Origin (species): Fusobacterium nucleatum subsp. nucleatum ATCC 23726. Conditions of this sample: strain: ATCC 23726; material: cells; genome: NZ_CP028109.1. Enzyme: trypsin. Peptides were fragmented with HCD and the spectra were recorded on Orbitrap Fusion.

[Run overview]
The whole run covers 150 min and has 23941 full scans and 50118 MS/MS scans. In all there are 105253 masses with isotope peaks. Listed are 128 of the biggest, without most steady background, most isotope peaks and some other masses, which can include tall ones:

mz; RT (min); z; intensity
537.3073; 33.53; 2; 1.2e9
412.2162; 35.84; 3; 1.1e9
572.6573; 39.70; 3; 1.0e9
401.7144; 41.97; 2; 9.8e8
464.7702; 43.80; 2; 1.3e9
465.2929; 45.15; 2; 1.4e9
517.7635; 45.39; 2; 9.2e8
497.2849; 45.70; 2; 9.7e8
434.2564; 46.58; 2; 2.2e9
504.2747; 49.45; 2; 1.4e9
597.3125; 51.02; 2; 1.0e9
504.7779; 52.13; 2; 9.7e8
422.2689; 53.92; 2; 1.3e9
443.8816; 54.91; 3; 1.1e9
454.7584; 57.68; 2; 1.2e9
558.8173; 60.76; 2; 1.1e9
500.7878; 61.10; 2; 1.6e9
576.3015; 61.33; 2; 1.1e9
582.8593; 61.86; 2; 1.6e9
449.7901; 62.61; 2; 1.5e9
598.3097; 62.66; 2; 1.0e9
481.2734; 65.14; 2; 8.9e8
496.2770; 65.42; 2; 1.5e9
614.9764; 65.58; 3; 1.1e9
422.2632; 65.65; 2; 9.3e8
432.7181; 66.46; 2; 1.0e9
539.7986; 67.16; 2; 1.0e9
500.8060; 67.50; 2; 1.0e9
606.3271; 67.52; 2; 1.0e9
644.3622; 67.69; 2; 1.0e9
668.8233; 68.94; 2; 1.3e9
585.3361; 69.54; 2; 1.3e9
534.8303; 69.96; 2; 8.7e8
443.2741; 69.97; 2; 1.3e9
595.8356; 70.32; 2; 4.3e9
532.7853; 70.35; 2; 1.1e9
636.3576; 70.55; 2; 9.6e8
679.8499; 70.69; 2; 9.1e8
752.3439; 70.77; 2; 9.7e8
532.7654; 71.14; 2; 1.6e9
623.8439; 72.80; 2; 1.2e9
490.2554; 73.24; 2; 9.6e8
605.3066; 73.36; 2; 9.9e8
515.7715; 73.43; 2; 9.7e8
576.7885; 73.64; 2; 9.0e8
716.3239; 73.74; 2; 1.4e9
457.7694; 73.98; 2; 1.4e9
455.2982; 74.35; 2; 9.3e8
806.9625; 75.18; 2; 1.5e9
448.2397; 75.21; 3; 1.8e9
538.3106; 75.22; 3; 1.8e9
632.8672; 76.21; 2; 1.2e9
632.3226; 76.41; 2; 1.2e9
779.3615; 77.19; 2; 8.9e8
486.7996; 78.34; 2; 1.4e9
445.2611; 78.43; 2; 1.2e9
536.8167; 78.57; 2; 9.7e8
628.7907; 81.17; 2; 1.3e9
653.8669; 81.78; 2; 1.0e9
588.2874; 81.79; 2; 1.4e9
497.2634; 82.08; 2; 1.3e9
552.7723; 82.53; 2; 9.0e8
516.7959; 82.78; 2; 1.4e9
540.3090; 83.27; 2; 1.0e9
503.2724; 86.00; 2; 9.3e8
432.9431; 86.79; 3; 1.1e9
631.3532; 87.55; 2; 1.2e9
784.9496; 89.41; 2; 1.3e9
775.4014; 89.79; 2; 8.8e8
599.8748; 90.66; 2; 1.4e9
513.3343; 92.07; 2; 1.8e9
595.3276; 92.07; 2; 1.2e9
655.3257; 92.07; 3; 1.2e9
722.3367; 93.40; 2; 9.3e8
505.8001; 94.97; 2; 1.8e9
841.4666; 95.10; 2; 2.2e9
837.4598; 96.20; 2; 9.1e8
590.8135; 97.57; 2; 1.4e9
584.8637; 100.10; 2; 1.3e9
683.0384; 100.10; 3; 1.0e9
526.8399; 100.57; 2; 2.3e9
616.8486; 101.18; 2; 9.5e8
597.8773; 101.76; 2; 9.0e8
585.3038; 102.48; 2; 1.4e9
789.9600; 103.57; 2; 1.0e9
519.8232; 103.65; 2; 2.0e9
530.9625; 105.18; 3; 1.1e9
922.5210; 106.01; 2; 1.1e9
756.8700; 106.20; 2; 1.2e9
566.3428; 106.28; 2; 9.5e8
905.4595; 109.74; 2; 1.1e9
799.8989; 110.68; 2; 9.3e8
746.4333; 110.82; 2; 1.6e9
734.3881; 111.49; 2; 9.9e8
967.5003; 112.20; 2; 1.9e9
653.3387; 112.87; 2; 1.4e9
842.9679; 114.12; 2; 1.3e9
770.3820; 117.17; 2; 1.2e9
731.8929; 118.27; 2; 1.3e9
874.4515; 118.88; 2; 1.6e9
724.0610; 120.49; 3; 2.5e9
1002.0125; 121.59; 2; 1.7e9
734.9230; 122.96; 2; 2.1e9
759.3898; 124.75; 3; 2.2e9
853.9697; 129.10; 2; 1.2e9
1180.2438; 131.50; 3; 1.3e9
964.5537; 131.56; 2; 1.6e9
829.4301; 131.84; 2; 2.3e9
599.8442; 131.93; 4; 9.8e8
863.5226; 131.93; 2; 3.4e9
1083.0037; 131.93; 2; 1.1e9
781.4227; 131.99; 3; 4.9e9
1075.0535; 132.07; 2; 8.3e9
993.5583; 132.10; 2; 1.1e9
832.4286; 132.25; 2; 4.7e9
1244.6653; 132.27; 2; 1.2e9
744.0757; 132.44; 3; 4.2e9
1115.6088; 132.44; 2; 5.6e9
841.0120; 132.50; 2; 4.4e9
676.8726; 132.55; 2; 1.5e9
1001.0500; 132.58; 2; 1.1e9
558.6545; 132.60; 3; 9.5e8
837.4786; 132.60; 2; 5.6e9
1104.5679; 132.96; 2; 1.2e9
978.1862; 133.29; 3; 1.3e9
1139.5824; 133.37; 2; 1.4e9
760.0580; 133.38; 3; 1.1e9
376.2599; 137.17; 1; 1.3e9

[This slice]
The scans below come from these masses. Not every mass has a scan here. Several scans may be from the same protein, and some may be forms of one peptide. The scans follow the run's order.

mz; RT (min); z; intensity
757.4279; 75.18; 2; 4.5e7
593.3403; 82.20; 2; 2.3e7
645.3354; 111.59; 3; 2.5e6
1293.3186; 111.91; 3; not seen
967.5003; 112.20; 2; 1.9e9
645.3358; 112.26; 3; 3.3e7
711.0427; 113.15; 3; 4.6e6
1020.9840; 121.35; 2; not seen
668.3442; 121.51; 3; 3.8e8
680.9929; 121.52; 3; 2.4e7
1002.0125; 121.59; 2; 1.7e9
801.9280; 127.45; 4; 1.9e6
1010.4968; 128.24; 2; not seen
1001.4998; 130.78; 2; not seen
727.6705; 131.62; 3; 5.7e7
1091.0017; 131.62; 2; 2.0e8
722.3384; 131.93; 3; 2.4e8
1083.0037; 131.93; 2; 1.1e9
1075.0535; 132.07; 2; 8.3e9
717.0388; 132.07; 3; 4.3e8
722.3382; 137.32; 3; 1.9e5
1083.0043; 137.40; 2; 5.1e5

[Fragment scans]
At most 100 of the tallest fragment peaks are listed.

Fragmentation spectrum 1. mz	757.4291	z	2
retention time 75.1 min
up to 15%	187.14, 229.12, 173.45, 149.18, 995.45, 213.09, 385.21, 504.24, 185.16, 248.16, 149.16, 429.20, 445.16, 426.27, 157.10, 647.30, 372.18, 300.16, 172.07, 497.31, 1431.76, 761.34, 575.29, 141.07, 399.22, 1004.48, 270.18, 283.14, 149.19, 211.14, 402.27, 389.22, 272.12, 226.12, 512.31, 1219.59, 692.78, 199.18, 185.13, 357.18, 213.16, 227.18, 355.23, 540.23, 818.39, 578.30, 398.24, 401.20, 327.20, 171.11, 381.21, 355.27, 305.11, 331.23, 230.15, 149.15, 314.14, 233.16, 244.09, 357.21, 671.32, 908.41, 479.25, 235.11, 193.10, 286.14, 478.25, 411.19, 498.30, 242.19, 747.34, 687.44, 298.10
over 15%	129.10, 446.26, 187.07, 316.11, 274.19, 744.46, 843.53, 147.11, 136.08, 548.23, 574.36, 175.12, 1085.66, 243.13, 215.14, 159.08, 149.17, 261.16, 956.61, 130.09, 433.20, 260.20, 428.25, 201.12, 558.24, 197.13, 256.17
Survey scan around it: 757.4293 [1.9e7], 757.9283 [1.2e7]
Identified fragments: 147.11 is y1+, 248.16 is y2+, 446.26 is y4+, 574.36 is y5+, 687.44 is y6+, 744.46 is y7+, 843.53 is y8+, 956.61 is y9+, 1085.66 is y10+, 187.07 is b2+, 316.11 is b3+, 429.20 is b4+, 558.24 is b5+, 671.32 is b6+, 129.10 is y1-H2O+, 130.09 is y1-NH3+, 230.15 is y2-H2O+, 428.25 is y4-H2O+, 298.10 is b3-H2O+, 411.19 is b4-H2O+, 540.23 is b5-H2O+, 159.08 is a2+, 401.20 is a4+, 270.18 is int(IVG), 300.16 is int(PTT), 327.20 is int(KPT), 372.18 is int(EEI), 399.22 is int(EIVG)
Best candidate: GEEIEIVGIKPTTK (0.99)
Protein: Elongation factor Tu (tuf, Q8R603)

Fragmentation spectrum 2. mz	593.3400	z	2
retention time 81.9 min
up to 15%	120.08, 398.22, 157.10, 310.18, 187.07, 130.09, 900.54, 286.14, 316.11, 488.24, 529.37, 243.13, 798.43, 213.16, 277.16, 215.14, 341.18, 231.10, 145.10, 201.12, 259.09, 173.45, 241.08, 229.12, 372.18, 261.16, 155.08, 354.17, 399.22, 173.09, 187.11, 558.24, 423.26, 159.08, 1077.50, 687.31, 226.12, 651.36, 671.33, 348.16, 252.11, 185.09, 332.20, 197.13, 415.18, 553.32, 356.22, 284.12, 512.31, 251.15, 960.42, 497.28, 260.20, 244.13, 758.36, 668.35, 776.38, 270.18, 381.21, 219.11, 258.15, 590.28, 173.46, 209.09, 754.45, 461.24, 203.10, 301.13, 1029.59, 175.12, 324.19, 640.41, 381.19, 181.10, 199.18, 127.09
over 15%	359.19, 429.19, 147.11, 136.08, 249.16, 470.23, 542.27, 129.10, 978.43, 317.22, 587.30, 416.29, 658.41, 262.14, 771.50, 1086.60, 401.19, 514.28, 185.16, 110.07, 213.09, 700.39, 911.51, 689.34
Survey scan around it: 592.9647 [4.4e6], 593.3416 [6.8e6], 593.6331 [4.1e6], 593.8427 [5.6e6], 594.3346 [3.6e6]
Identified fragments: 147.11 is y1+, 260.20 is y2+, 317.22 is y3+, 416.29 is y4+, 529.37 is y5+, 658.41 is y6+, 771.50 is y7+, 900.54 is y8+, 1029.59 is y9+, 1086.60 is y10+, 157.10 is b2+, 286.14 is b3+, 415.18 is b4+, 130.09 is y1-NH3+, 640.41 is y6-H2O+, 129.10 is a2+, 258.15 is a3+, 270.18 is int(IVG), 316.11 is int(GEE), 354.17 is int(EEI-H2O), 356.22 is int(IEI), 372.18 is int(EEI), 399.22 is int(EIVG)
Best candidate: VGEEIEIVGIK (0.99)
Protein: Elongation factor Tu (tuf, Q8R603)

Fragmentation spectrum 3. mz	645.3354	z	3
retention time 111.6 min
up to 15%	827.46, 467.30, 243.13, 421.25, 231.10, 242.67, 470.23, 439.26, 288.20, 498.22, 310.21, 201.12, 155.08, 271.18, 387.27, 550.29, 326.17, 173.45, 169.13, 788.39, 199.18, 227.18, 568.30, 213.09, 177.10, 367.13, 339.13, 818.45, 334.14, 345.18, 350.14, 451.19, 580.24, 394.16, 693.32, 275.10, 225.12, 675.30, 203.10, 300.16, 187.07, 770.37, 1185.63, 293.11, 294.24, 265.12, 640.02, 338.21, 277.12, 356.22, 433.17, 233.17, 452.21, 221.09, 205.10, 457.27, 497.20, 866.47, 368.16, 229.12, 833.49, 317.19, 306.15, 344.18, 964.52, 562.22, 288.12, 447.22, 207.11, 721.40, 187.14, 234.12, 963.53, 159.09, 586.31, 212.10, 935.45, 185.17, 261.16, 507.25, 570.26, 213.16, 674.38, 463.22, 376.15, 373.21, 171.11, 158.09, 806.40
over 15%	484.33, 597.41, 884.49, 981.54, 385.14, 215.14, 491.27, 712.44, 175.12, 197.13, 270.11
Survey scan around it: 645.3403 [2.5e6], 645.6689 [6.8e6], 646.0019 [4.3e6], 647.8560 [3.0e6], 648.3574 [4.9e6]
Identified fragments: 175.12 is y1+, 288.20 is y2+, 387.27 is y3+, 484.33 is y4+, 242.67 is y4++, 597.41 is y5+, 712.44 is y6+, 827.46 is y7+, 884.49 is y8+, 981.54 is y9+, 491.27 is y9++, 1185.63 is y11+, 243.13 is b2+, 356.22 is b3+, 457.27 is b4+, 586.31 is b5+, 806.40 is b7+, 158.09 is y1-NH3+, 271.18 is y2-NH3+, 467.30 is y4-NH3+, 866.47 is y8-H2O+, 963.53 is y9-H2O+, 964.52 is y9-NH3+, 225.12 is b2-H2O+, 338.21 is b3-H2O+, 439.26 is b4-H2O+, 568.30 is b5-H2O+, 788.39 is b7-H2O+, 935.45 is b8-H2O+, 215.14 is a2+, 155.08 is int(PG), 169.13 is int(PV-CO), 177.10 is int(GF-CO), 185.17 is int(VI-CO), 197.13 is int(PV), 199.18 is int(LL-CO), 201.12 is int(DI-CO), 203.10 is int(TE-CO), 205.10 is int(GF), 213.09 is int(TE-H2O), 213.16 is int(VI), 221.09 is int(YG), 227.18 is int(LL), 229.12 is int(DI), 231.10 is int(TE), 265.12 is int(EY-CO), 270.11 is int(PGD), 275.10 is int(EY-H2O), 293.11 is int(EY), 310.21 is int(IPV), 326.17 is int(DIP), 344.18 is int(LTE), 350.14 is int(EYG), 368.16 is int(YGF), 376.15 is int(TEY-H2O), 385.14 is int(PGDD), 394.16 is int(TEY), 451.19 is int(TEYG), 497.20 is int(EYGF), 498.22 is int(PGDDI), 507.25 is int(LTEY)
Best candidate: ELLTEYGFPGDDIPVIR (0.99)
Protein: Elongation factor Tu (tuf, Q8R603)

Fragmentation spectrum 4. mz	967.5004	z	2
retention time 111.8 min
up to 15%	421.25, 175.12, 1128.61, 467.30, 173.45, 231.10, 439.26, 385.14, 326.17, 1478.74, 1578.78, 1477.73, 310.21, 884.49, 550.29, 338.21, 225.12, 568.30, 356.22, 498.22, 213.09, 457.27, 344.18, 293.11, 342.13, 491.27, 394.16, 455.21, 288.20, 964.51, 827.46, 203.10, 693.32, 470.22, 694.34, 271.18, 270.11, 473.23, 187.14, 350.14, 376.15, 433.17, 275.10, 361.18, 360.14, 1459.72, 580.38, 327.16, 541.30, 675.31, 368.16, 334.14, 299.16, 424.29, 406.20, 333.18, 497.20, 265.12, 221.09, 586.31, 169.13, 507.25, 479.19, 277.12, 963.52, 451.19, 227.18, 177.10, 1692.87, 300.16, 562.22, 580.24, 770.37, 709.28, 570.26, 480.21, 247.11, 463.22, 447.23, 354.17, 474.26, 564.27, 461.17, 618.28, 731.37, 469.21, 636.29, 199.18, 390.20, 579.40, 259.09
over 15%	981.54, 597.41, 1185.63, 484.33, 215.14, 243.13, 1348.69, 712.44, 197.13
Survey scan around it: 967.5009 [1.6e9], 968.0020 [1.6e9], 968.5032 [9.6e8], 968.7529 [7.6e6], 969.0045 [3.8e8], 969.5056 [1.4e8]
The same neutral mass as scan 3, at another charge and at about the same time. Shared peaks include that scan's y4+, y5+, y6+, y7+, y8+, y9+, y9++ and y11+.
Identified fragments: 175.12 is y1+, 288.20 is y2+, 484.33 is y4+, 597.41 is y5+, 712.44 is y6+, 827.46 is y7+, 884.49 is y8+, 981.54 is y9+, 491.27 is y9++, 1128.61 is y10+, 1185.63 is y11+, 1348.69 is y12+, 1477.73 is y13+, 1578.78 is y14+, 243.13 is b2+, 356.22 is b3+, 457.27 is b4+, 586.31 is b5+, 271.18 is y2-NH3+, 467.30 is y4-NH3+, 580.38 is y5-NH3+, 963.52 is y9-H2O+, 964.51 is y9-NH3+, 1459.72 is y13-H2O+, 225.12 is b2-H2O+, 338.21 is b3-H2O+, 439.26 is b4-H2O+, 568.30 is b5-H2O+, 731.37 is b6-H2O+, 215.14 is a2+, 169.13 is int(PV-CO), 197.13 is int(PV), 199.18 is int(LL-CO), 203.10 is int(TE-CO), 213.09 is int(TE-H2O), 221.09 is int(YG), 227.18 is int(LL), 231.10 is int(TE), 265.12 is int(EY-CO), 270.11 is int(PGD), 275.10 is int(EY-H2O), 293.11 is int(EY), 310.21 is int(IPV), 326.17 is int(DIP), 344.18 is int(LTE), 350.14 is int(EYG), 368.16 is int(YGF), 376.15 is int(TEY-H2O), 385.14 is int(PGDD), 394.16 is int(TEY), 497.20 is int(EYGF), 498.22 is int(PGDDI), 507.25 is int(LTEY), 1478.74 is y13+ 13C
Best candidate: ELLTEYGFPGDDIPVIR (0.99)
Protein: Elongation factor Tu (tuf, Q8R603)

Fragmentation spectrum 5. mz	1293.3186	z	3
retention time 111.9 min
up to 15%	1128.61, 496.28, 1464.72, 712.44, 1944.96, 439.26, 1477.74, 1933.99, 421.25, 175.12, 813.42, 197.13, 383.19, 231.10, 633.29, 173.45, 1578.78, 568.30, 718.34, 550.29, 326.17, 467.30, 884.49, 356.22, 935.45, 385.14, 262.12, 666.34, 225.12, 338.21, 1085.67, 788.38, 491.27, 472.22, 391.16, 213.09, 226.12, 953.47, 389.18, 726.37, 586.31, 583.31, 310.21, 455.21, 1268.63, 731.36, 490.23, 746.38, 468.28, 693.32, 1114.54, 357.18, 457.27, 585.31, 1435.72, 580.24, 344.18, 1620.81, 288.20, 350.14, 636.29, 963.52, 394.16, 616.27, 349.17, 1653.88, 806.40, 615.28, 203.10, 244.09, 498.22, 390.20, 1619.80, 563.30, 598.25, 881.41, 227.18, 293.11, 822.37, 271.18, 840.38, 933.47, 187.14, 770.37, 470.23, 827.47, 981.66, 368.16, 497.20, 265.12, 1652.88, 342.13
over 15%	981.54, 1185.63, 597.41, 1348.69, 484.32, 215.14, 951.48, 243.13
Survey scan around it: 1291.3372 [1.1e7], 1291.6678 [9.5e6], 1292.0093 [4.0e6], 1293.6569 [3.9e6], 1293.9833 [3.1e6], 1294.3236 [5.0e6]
Against scan 4, the neutral mass is about 1943.95 Da heavier. Shared peaks include scan 4's y8+, y9+, y9++, y10+, y11+, y12+, y13+ and y14+.
Identified fragments: 175.12 is y1+, 288.20 is y2+, 484.32 is y4+, 597.41 is y5+, 712.44 is y6+, 827.47 is y7+, 884.49 is y8+, 981.54 is y9+, 491.27 is y9++, 1128.61 is y10+, 1185.63 is y11+, 1348.69 is y12+, 1477.74 is y13+, 1578.78 is y14+, 1933.99 is y17+, 271.18 is y2-NH3+, 467.30 is y4-NH3+, 963.52 is y9-H2O+, 187.14 is int(LT-CO), 197.13 is int(PV), 203.10 is int(TE-CO), 213.09 is int(TE-H2O), 215.14 is int(LT), 225.12 is int(EL-H2O), 227.18 is int(LL), 231.10 is int(TE), 243.13 is int(EL), 265.12 is int(EY-CO), 293.11 is int(EY), 310.21 is int(IPV), 326.17 is int(DIP), 338.21 is int(ELL-H2O), 344.18 is int(LTE), 350.14 is int(EYG), 356.22 is int(ELL), 368.16 is int(YGF), 385.14 is int(PGDD), 394.16 is int(TEY), 457.27 is int(ELLT), 497.20 is int(EYGF), 498.22 is int(PGDDI)
Best candidate: MVEDEELLELVEMEVRELLTEYGFPGDDIPVIR (0.90)
Protein: Elongation factor Tu (tuf, Q8R603)

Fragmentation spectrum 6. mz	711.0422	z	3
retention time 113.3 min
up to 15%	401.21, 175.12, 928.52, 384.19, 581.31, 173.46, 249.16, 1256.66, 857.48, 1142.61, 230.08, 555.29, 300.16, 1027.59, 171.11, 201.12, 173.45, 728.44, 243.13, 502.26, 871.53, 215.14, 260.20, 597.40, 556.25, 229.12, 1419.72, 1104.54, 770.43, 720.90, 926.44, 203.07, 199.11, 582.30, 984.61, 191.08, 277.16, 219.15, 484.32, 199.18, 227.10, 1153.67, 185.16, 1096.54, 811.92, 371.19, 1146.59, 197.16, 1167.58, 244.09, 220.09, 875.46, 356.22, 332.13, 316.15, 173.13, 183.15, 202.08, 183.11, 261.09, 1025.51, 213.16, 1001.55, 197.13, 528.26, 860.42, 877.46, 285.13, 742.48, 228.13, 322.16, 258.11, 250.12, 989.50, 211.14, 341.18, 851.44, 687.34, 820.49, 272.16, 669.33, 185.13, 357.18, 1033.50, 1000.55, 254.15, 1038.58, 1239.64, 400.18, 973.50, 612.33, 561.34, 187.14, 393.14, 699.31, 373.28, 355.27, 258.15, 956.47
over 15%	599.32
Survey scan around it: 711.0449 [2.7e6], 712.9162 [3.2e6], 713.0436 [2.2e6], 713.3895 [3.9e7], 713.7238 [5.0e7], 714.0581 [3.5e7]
Identified fragments: 175.12 is y1+, 401.21 is y3+, 502.26 is y4+, 599.32 is y5+, 300.16 is y5++, 875.46 is y7+, 989.50 is y8+, 1104.54 is y9+, 355.27 is b3+, 484.32 is b4+, 597.40 is b5+, 728.44 is b6+, 857.48 is b7+, 928.52 is b8+, 1027.59 is b9+, 1142.61 is b10+, 1256.66 is b11+, 1419.72 is b12+, 384.19 is y3-NH3+, 581.31 is y5-H2O+, 1239.64 is b11-NH3+, 171.11 is int(AV), 183.15 is int(IP-CO), 199.11 is int(PT), 202.08 is int(DN-CO), 211.14 is int(IP), 215.14 is int(LE-CO), 227.10 is int(PE), 230.08 is int(DN), 243.13 is int(LE), 249.16 is int(YI-CO), 261.09 is int(ME), 277.16 is int(YI), 332.13 is int(MEA), 356.22 is int(ILE), 393.14 is int(DNY), 400.18 is int(AVDN)
Best candidate: KILELMEAVDNYIPTPER (0.99)
Protein: Elongation factor Tu (tuf, Q8R603)

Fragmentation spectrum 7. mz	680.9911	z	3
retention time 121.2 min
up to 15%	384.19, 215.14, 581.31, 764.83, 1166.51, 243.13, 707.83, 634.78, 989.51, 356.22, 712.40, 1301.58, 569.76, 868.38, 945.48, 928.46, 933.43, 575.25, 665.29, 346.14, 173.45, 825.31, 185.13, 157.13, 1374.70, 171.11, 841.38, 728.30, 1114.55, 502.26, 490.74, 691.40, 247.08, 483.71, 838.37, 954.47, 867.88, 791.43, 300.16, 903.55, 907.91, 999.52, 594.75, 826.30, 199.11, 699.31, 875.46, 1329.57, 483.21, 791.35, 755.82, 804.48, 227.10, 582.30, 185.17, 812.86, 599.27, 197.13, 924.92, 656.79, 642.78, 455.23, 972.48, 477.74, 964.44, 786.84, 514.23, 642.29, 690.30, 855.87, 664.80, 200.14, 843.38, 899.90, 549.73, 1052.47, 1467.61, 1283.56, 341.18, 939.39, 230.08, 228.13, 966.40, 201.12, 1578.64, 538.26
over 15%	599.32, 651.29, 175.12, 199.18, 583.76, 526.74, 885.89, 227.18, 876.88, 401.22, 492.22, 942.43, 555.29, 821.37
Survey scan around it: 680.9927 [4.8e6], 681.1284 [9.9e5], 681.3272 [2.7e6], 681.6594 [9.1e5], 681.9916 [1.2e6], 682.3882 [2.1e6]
Relative to scan 6, the neutral mass is about 90.15 Da lighter. The peaks in common include scan 6's y1+, y3+, y4+, y5+, y5++, y7+ and y8+. Moved by the same mass: scan 6's b10+ to 1052.47 (b9+ here), b11+ to 1166.51 (b10+ here), b12+ to 1329.57 (b11+ here).
Identified fragments: 175.12 is y1+, 401.22 is y3+, 502.26 is y4+, 599.32 is y5+, 300.16 is y5++, 712.40 is y6+, 875.46 is y7+, 989.51 is y8+, 656.79 is y11++, 786.84 is y13++, 843.38 is y14++, 907.91 is y15++, 964.44 is y16++, 227.18 is b2+, 356.22 is b3+, 1052.47 is b9+, 1166.51 is b10+, 1329.57 is b11+, 384.19 is y3-NH3+, 581.31 is y5-H2O+, 972.48 is y8-NH3+, 199.18 is a2+, 1301.58 is a11+
Best candidate: ILELMEAVDNYIPTPER and a calcium ion in place of two protons (+37.947 Da), position not fixed by the fragments (0.90)
Protein: Elongation factor Tu (tuf, Q8R603)

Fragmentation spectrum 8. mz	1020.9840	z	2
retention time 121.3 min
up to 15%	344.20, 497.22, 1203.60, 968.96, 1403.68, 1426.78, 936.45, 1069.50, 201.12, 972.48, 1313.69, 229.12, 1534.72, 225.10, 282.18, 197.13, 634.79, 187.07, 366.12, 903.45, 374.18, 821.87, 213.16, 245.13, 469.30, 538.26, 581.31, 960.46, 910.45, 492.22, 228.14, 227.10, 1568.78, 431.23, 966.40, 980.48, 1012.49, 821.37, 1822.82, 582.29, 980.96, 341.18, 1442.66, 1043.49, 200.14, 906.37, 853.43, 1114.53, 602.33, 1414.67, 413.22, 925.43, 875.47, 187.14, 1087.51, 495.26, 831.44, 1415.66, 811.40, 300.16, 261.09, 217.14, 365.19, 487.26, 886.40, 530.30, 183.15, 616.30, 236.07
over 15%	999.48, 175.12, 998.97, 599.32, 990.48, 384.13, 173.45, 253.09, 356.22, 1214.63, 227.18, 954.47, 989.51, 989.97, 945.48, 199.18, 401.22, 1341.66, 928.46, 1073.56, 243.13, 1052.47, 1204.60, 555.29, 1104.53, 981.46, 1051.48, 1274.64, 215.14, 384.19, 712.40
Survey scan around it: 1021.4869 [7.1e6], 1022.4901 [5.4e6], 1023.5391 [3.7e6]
Same neutral mass as scan 7, in a different charge state and at about the same time. A modification may sit on another residue here, which would move the fragments between the two sites. The peaks in common include scan 7's b2+, b9+, y1+, y3+, y5+, y6+, y7+ and y8+.
Identified fragments: 175.12 is y1+, 401.22 is y3+, 599.32 is y5+, 712.40 is y6+, 875.47 is y7+, 989.51 is y8+, 495.26 is y8++, 1104.53 is y9+, 1203.60 is y10+, 1274.64 is y11+, 1403.68 is y12+, 1534.72 is y13+, 227.18 is b2+, 1052.47 is b9+, 1442.66 is b12+, 384.19 is y3-NH3+, 581.31 is y5-H2O+, 582.29 is y5-NH3+, 972.48 is y8-NH3+, 1087.51 is y9-NH3+, 199.18 is a2+, 300.16 is int(EAV), 374.18 is int(LME)
Best candidate: ILELMEAVDNYIPTPER + a calcium ion in place of two protons (+37.947 Da) (site open) (0.90)
Protein: Elongation factor Tu (tuf, Q8R603)

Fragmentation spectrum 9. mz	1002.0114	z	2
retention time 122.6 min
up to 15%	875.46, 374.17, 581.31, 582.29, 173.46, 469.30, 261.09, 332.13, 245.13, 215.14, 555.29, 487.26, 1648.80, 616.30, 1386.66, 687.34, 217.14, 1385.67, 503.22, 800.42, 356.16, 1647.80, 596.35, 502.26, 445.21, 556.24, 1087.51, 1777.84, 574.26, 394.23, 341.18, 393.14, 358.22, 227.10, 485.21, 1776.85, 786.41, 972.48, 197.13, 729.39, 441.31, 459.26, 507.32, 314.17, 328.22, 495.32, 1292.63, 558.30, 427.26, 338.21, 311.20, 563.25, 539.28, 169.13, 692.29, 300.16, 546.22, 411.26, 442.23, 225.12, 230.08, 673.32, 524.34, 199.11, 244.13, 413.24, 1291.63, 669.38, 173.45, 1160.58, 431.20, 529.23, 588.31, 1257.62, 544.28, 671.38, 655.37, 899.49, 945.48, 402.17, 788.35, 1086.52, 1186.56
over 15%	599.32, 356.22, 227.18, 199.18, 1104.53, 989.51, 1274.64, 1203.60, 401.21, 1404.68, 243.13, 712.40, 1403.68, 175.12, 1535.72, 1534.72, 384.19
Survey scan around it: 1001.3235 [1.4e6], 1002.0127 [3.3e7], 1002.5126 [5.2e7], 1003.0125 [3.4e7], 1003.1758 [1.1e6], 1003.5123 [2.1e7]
Relative to scan 7, the neutral mass is about 37.94 Da lighter. Recurring here: that scan's b3+, y1+, y3+, y4+, y5+, y6+, y7+ and y8+. Moved by the same mass: that scan's b11+ to 1291.63.
Identified fragments: 175.12 is y1+, 401.21 is y3+, 502.26 is y4+, 599.32 is y5+, 712.40 is y6+, 875.46 is y7+, 989.51 is y8+, 1104.53 is y9+, 1203.60 is y10+, 1274.64 is y11+, 1403.68 is y12+, 1534.72 is y13+, 1647.80 is y14+, 1776.85 is y15+, 227.18 is b2+, 356.22 is b3+, 469.30 is b4+, 729.39 is b6+, 800.42 is b7+, 899.49 is b8+, 1291.63 is b11+, 384.19 is y3-NH3+, 581.31 is y5-H2O+, 582.29 is y5-NH3+, 972.48 is y8-NH3+, 1086.52 is y9-H2O+, 1087.51 is y9-NH3+, 1257.62 is y11-NH3+, 1385.67 is y12-H2O+, 1386.66 is y12-NH3+, 338.21 is b3-H2O+, 199.18 is a2+, 328.22 is a3+, 441.31 is a4+, 199.11 is int(PT), 215.14 is int(LE-CO), 217.14 is int(LM-CO), 225.12 is int(LE-H2O), 227.10 is int(PE), 230.08 is int(DN), 243.13 is int(LE), 245.13 is int(LM), 261.09 is int(ME), 300.16 is int(EAV), 332.13 is int(MEA), 356.16 is int(ELM-H2O), 374.17 is int(ELM), 393.14 is int(DNY), 431.20 is int(MEAV), 445.21 is int(LMEA), 487.26 is int(LELM), 503.22 is int(ELME), 1292.63 is b11+ 13C, 1404.68 is y12+ 13C, 1535.72 is y13+ 13C, 1648.80 is y14+ 13C, 1777.84 is y15+ 13C
Best candidate: ILELMEAVDNYIPTPER (0.99)
Protein: Elongation factor Tu (tuf, Q8R603)

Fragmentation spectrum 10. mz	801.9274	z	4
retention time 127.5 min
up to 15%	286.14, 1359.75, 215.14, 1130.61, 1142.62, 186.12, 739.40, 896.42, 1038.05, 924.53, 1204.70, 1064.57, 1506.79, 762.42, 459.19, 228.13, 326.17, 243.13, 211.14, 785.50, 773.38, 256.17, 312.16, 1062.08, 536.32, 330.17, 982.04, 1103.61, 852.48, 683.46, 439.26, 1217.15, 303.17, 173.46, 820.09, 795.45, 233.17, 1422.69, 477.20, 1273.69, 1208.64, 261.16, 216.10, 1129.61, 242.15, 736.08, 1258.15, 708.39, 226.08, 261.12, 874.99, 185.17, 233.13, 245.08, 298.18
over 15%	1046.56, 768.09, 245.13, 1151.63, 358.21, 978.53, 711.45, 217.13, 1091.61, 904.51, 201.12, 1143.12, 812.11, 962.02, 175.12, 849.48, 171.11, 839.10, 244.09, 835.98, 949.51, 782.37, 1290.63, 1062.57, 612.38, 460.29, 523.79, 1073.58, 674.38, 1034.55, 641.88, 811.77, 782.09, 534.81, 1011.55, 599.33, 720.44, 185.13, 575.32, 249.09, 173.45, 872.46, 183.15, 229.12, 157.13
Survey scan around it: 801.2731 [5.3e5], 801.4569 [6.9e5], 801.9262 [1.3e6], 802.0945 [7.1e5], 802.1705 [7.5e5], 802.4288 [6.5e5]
Identified fragments: 175.12 is y1+, 874.99 is y16++, 924.53 is y17++, 982.04 is y18++, 1046.56 is y19++, 1151.63 is y21++, 768.09 is y21+++, 1217.15 is y22++, 811.77 is y22+++, 1273.69 is y23++, 171.11 is b2+, 286.14 is b3+, 1038.05 is y19-NH3++, 1142.62 is y21-H2O++, 1143.12 is y21-NH3++, 1208.64 is y22-NH3++, 1506.79 is b28-NH3++, 358.21 is int(PFL), 812.11 is y22+++ 13C
Best candidate: AVDQPFLMPIEDVFTITGRGTVVTGRVER with an M+1 precursor (0.85)
Protein: Elongation factor Tu (tuf, Q8R603)

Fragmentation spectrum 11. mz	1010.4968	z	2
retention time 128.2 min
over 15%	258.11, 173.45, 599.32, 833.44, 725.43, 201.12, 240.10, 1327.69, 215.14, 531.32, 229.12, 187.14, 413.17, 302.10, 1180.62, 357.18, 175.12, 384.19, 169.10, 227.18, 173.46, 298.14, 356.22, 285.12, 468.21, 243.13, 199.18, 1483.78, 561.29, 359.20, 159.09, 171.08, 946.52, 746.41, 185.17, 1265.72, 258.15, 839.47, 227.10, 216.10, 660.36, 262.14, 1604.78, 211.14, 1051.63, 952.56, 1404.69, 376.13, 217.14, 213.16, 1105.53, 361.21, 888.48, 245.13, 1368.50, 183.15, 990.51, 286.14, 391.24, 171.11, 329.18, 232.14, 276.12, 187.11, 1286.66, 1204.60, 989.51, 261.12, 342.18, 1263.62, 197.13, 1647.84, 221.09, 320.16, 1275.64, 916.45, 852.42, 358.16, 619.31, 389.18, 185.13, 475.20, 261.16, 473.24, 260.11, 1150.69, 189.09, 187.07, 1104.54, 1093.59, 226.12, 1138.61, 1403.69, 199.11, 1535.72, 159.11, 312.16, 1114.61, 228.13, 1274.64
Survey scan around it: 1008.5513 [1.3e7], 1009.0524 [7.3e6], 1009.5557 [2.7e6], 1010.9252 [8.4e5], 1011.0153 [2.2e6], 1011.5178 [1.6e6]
Relative to scan 9, this peptide measures about 16.97 Da heavier. The peaks in common include that scan's b2+, b3+, y1+ and y5+.
Identified fragments: 175.12 is y1+, 599.32 is y5+, 990.51 is y8+, 1105.53 is y9+, 1204.60 is y10+, 1275.64 is y11+, 1404.69 is y12+, 227.18 is b2+, 356.22 is b3+, 384.19 is y3-NH3+, 1403.69 is b12-H2O+, 199.18 is a2+
Best candidate: ILELM(+15.99)EAVDN(+0.98)YIPTPER (0.85)
Protein: Elongation factor Tu (tuf, Q8R603)

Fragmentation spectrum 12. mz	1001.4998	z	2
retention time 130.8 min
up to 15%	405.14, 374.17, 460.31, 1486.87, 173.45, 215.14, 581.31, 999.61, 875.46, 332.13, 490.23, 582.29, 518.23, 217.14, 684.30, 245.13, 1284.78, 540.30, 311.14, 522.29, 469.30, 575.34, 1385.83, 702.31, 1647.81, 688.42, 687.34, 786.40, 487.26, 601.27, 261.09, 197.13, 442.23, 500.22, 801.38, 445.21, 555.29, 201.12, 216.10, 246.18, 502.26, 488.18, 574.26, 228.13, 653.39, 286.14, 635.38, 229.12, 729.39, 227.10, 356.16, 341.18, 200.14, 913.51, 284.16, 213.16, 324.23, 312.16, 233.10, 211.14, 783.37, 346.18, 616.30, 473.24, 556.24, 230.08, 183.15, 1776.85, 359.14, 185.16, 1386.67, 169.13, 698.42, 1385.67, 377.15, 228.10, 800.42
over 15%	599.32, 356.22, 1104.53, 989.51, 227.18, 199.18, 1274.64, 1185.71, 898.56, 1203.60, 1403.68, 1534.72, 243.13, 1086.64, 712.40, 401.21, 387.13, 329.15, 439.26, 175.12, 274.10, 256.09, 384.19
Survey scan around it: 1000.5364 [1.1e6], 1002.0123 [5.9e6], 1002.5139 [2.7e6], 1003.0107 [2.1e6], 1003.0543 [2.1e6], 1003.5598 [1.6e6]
Identified fragments: no ion series assigned
Best candidate: unassigned

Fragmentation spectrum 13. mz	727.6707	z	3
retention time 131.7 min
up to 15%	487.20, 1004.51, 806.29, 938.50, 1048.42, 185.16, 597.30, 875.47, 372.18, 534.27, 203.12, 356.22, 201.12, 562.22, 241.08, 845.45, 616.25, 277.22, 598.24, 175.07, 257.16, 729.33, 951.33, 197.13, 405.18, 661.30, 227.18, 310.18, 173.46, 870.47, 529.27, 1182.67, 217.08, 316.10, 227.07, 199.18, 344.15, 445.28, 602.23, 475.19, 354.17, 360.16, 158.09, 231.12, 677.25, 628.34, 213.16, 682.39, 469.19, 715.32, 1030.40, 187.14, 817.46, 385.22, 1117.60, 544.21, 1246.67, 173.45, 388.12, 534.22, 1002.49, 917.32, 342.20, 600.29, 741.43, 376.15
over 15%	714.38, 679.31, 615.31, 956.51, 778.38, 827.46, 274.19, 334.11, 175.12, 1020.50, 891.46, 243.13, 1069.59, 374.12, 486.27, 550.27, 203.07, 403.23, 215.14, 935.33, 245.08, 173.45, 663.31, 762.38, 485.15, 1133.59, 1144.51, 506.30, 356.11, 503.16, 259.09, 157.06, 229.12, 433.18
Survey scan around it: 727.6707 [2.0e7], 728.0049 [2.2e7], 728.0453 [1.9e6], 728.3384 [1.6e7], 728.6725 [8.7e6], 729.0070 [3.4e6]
Identified fragments: 175.12 is y1+, 274.19 is y2+, 403.23 is y3+, 550.27 is y4+, 679.31 is y5+, 778.38 is y6+, 891.46 is y7+, 1020.50 is y8+, 1133.59 is y9+, 1246.67 is y10+, 203.07 is b2+, 334.11 is b3+, 433.18 is b4+, 562.22 is b5+, 677.25 is b6+, 806.29 is b7+, 935.33 is b8+, 1048.42 is b9+, 158.09 is y1-NH3+, 257.16 is y2-NH3+, 385.22 is y3-H2O+, 486.27 is y4-CH4SO+, 615.31 is y5-CH4SO+, 661.30 is y5-H2O+, 714.38 is y6-CH4SO+, 827.46 is y7-CH4SO+, 956.51 is y8-CH4SO+, 1002.49 is y8-H2O+, 1069.59 is y9-CH4SO+, 1182.67 is y10-CH4SO+, 316.10 is b3-H2O+, 544.21 is b5-H2O+, 917.32 is b8-H2O+, 1030.40 is b9-H2O+, 175.07 is a2+, 405.18 is a4+, 534.22 is a5+, 342.20 is int(ELV), 344.15 is int(VED), 354.17 is int(EEL-H2O), 356.11 is int(EDE-H2O), 356.22 is int(ELL), 360.16 is int(MVE), 372.18 is int(EEL), 374.12 is int(EDE), 376.15 is int(VEM(+15.99)), 475.19 is int(DMVE), 487.20 is int(DEEL), 503.16 is int(EDEE)
Best candidate: SDMVEDEELLELVEM(+15.99)EVR (0.99)
Protein: Elongation factor Tu (tuf, Q8R603)

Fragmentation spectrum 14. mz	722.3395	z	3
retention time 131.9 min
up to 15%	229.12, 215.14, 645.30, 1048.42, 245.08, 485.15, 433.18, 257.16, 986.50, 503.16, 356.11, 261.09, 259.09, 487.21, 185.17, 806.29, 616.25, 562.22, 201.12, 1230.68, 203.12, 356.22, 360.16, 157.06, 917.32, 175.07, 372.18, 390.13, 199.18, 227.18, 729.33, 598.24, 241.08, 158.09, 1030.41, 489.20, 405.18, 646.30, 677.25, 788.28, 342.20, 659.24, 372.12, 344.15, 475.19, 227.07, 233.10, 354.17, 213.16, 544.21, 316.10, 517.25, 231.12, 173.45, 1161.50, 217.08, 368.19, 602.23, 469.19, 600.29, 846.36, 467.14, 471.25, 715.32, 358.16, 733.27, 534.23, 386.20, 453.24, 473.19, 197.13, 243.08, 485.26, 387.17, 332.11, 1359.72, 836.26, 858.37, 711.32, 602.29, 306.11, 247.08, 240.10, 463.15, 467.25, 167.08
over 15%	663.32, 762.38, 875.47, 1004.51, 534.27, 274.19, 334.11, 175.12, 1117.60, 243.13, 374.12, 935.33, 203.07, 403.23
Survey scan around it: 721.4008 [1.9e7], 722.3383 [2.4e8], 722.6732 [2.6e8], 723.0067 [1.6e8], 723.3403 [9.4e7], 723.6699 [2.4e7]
Compared with scan 13, this peptide measures about 15.99 Da lighter. Shared peaks include scan 13's b5+, b6+, b7+, b8+, b9+, y1+, y2+ and y3+. Moved by the same mass: scan 13's y4+ to 534.27, y5+ to 663.32, y6+ to 762.38, y7+ to 875.47, y8+ to 1004.51.
Identified fragments: 175.12 is y1+, 274.19 is y2+, 403.23 is y3+, 534.27 is y4+, 663.32 is y5+, 762.38 is y6+, 875.47 is y7+, 1004.51 is y8+, 1117.60 is y9+, 1230.68 is y10+, 1359.72 is y11+, 203.07 is b2+, 334.11 is b3+, 433.18 is b4+, 562.22 is b5+, 677.25 is b6+, 806.29 is b7+, 935.33 is b8+, 1048.42 is b9+, 1161.50 is b10+, 158.09 is y1-NH3+, 257.16 is y2-NH3+, 386.20 is y3-NH3+, 517.25 is y4-NH3+, 645.30 is y5-H2O+, 986.50 is y8-H2O+, 316.10 is b3-H2O+, 544.21 is b5-H2O+, 659.24 is b6-H2O+, 788.28 is b7-H2O+, 917.32 is b8-H2O+, 1030.41 is b9-H2O+, 175.07 is a2+, 306.11 is a3+, 405.18 is a4+, 534.23 is a5+, 185.17 is int(LV-CO), 199.18 is int(LL-CO), 201.12 is int(VE-CO), 203.12 is int(MV-CO), 213.16 is int(LV), 215.14 is int(EL-CO), 217.08 is int(ED-CO), 227.07 is int(ED-H2O), 227.18 is int(LL), 229.12 is int(VE), 231.12 is int(MV), 233.10 is int(EM-CO), 241.08 is int(EE-H2O), 243.08 is int(EM-H2O), 243.13 is int(EL), 245.08 is int(ED), 247.08 is int(DM), 259.09 is int(EE), 261.09 is int(EM), 342.20 is int(ELV), 344.15 is int(VED), 354.17 is int(EEL-H2O), 356.11 is int(EDE-H2O), 356.22 is int(ELL), 360.16 is int(MVE), 372.12 is int(EME-H2O), 372.18 is int(EEL), 374.12 is int(EDE), 390.13 is int(EME), 471.25 is int(ELVE), 473.19 is int(VEDE), 475.19 is int(DMVE), 485.26 is int(EELL), 487.21 is int(DEEL), 489.20 is int(VEME), 503.16 is int(EDEE)
Best candidate: SDMVEDEELLELVEMEVR (0.99)
Protein: Elongation factor Tu (tuf, Q8R603)

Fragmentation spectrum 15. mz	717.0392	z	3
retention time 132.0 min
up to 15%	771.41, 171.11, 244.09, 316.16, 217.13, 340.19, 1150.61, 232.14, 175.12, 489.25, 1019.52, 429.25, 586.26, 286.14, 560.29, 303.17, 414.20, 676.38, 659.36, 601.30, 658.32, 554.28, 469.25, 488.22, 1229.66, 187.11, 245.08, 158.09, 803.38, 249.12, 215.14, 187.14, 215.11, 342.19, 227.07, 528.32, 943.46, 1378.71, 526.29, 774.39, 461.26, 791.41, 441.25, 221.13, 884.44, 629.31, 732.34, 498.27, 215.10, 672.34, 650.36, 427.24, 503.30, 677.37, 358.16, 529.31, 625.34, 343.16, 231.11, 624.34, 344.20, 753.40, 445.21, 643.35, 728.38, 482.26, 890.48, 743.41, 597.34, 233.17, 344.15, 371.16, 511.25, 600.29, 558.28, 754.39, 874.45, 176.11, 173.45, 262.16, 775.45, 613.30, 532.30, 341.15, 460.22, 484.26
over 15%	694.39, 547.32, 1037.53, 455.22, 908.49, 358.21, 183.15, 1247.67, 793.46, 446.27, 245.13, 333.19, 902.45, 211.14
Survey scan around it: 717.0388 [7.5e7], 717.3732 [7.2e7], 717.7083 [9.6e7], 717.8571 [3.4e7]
Identified fragments: 175.12 is y1+, 232.14 is y2+, 333.19 is y3+, 446.27 is y4+, 547.32 is y5+, 694.39 is y6+, 793.46 is y7+, 908.49 is y8+, 1037.53 is y9+, 1150.61 is y10+, 1247.67 is y11+, 624.34 is y11++, 1378.71 is y12+, 171.11 is b2+, 286.14 is b3+, 414.20 is b4+, 511.25 is b5+, 658.32 is b6+, 771.41 is b7+, 902.45 is b8+, 158.09 is y1-NH3+, 215.11 is y2-NH3+, 316.16 is y3-NH3+, 429.25 is y4-NH3+, 529.31 is y5-H2O+, 676.38 is y6-H2O+, 677.37 is y6-NH3+, 775.45 is y7-H2O+, 890.48 is y8-H2O+, 1019.52 is y9-H2O+, 1229.66 is y11-H2O+, 753.40 is b7-H2O+, 884.44 is b8-H2O+, 743.41 is a7+, 874.45 is a8+, 183.15 is int(PI-CO), 187.11 is int(VD-CO), 187.14 is int(TI-CO), 211.14 is int(PI), 215.10 is int(VD), 215.14 is int(TI), 217.13 is int(PF-CO), 221.13 is int(FT-CO), 227.07 is int(ED-H2O), 231.11 is int(FT-H2O), 244.09 is int(DQ), 245.08 is int(ED), 245.13 is int(PF), 249.12 is int(FT), 340.19 is int(PIE), 341.15 is int(DQP), 342.19 is int(LMP), 343.16 is int(VDQ), 344.15 is int(EDV), 358.16 is int(IED), 358.21 is int(PFL), 455.22 is int(PIED), 488.22 is int(DQPF), 489.25 is int(PFLM), 554.28 is int(PIEDV)
Best candidate: AVDQPFLMPIEDVFTITGR (0.99)
Protein: Elongation factor Tu (tuf, Q8R603)

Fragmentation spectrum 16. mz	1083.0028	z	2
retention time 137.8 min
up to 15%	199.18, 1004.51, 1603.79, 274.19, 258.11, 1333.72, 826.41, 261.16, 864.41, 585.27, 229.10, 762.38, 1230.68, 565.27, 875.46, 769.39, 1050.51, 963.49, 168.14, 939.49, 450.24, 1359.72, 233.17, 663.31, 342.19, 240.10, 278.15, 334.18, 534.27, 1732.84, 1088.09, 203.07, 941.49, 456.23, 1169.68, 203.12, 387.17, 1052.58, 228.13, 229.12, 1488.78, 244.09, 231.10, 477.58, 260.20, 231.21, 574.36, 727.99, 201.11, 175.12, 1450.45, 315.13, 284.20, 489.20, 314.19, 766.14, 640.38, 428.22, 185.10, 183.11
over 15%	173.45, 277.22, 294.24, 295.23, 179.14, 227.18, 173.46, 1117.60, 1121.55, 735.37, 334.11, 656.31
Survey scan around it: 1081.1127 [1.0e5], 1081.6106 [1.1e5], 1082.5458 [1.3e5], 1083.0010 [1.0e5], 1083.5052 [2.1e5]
Same neutral mass as scan 14, in a different charge state, but 6 min later. Recurring here: that scan's y4+, y5+, y6+, y7+, y8+, y9+, y10+ and y11+.
Identified fragments: 175.12 is y1+, 274.19 is y2+, 534.27 is y4+, 663.31 is y5+, 762.38 is y6+, 875.46 is y7+, 1004.51 is y8+, 1117.60 is y9+, 1230.68 is y10+, 1359.72 is y11+, 1488.78 is y12+, 1603.79 is y13+, 1732.84 is y14+, 203.07 is b2+, 334.11 is b3+
Best candidate: SDMVEDEELLELVEMEVR (0.99)
Protein: Elongation factor Tu (tuf, Q8R603)

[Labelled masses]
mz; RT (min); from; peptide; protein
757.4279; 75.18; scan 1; GEEIEIVGIKPTTK; tuf
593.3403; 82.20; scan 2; VGEEIEIVGIK; tuf
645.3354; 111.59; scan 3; ELLTEYGFPGDDIPVIR; tuf
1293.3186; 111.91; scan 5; MVEDEELLELVEMEVRELLTEYGFPGDDIPVIR; tuf
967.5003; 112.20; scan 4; ELLTEYGFPGDDIPVIR; tuf
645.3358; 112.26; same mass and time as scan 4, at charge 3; ELLTEYGFPGDDIPVIR; tuf
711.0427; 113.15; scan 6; KILELMEAVDNYIPTPER; tuf
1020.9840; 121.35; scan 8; ILELMEAVDNYIPTPER + a calcium ion in place of two protons (+37.947 Da) (site open); tuf
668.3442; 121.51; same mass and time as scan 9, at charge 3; ILELMEAVDNYIPTPER; tuf
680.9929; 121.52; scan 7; ILELMEAVDNYIPTPER, carrying a calcium ion in place of two protons (+37.947 Da) at an undetermined site; tuf
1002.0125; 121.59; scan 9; ILELMEAVDNYIPTPER; tuf
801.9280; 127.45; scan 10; AVDQPFLMPIEDVFTITGRGTVVTGRVER with an M+1 precursor; tuf
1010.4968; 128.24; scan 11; ILELM(+15.99)EAVDN(+0.98)YIPTPER; tuf
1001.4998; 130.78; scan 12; unknown; -
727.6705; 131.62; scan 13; SDMVEDEELLELVEM(+15.99)EVR; tuf
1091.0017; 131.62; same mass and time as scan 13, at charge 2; SDMVEDEELLELVEM(+15.99)EVR; tuf
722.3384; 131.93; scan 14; SDMVEDEELLELVEMEVR; tuf
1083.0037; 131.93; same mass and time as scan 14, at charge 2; SDMVEDEELLELVEMEVR; tuf
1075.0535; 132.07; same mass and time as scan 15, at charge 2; AVDQPFLMPIEDVFTITGR; tuf
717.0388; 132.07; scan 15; AVDQPFLMPIEDVFTITGR; tuf
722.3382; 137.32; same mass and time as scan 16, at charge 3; SDMVEDEELLELVEMEVR; tuf
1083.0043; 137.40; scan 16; SDMVEDEELLELVEMEVR; tuf

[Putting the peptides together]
- Scans 1, 2, 3, 4, 5, 6, 7, 8, 9, 10, 11, 13, 14, 15 and 16: 9 peptides of Elongation factor Tu (tuf, Q8R603). These scans cover residues 138-172, 188-234 and 239-253 of its 394 residues.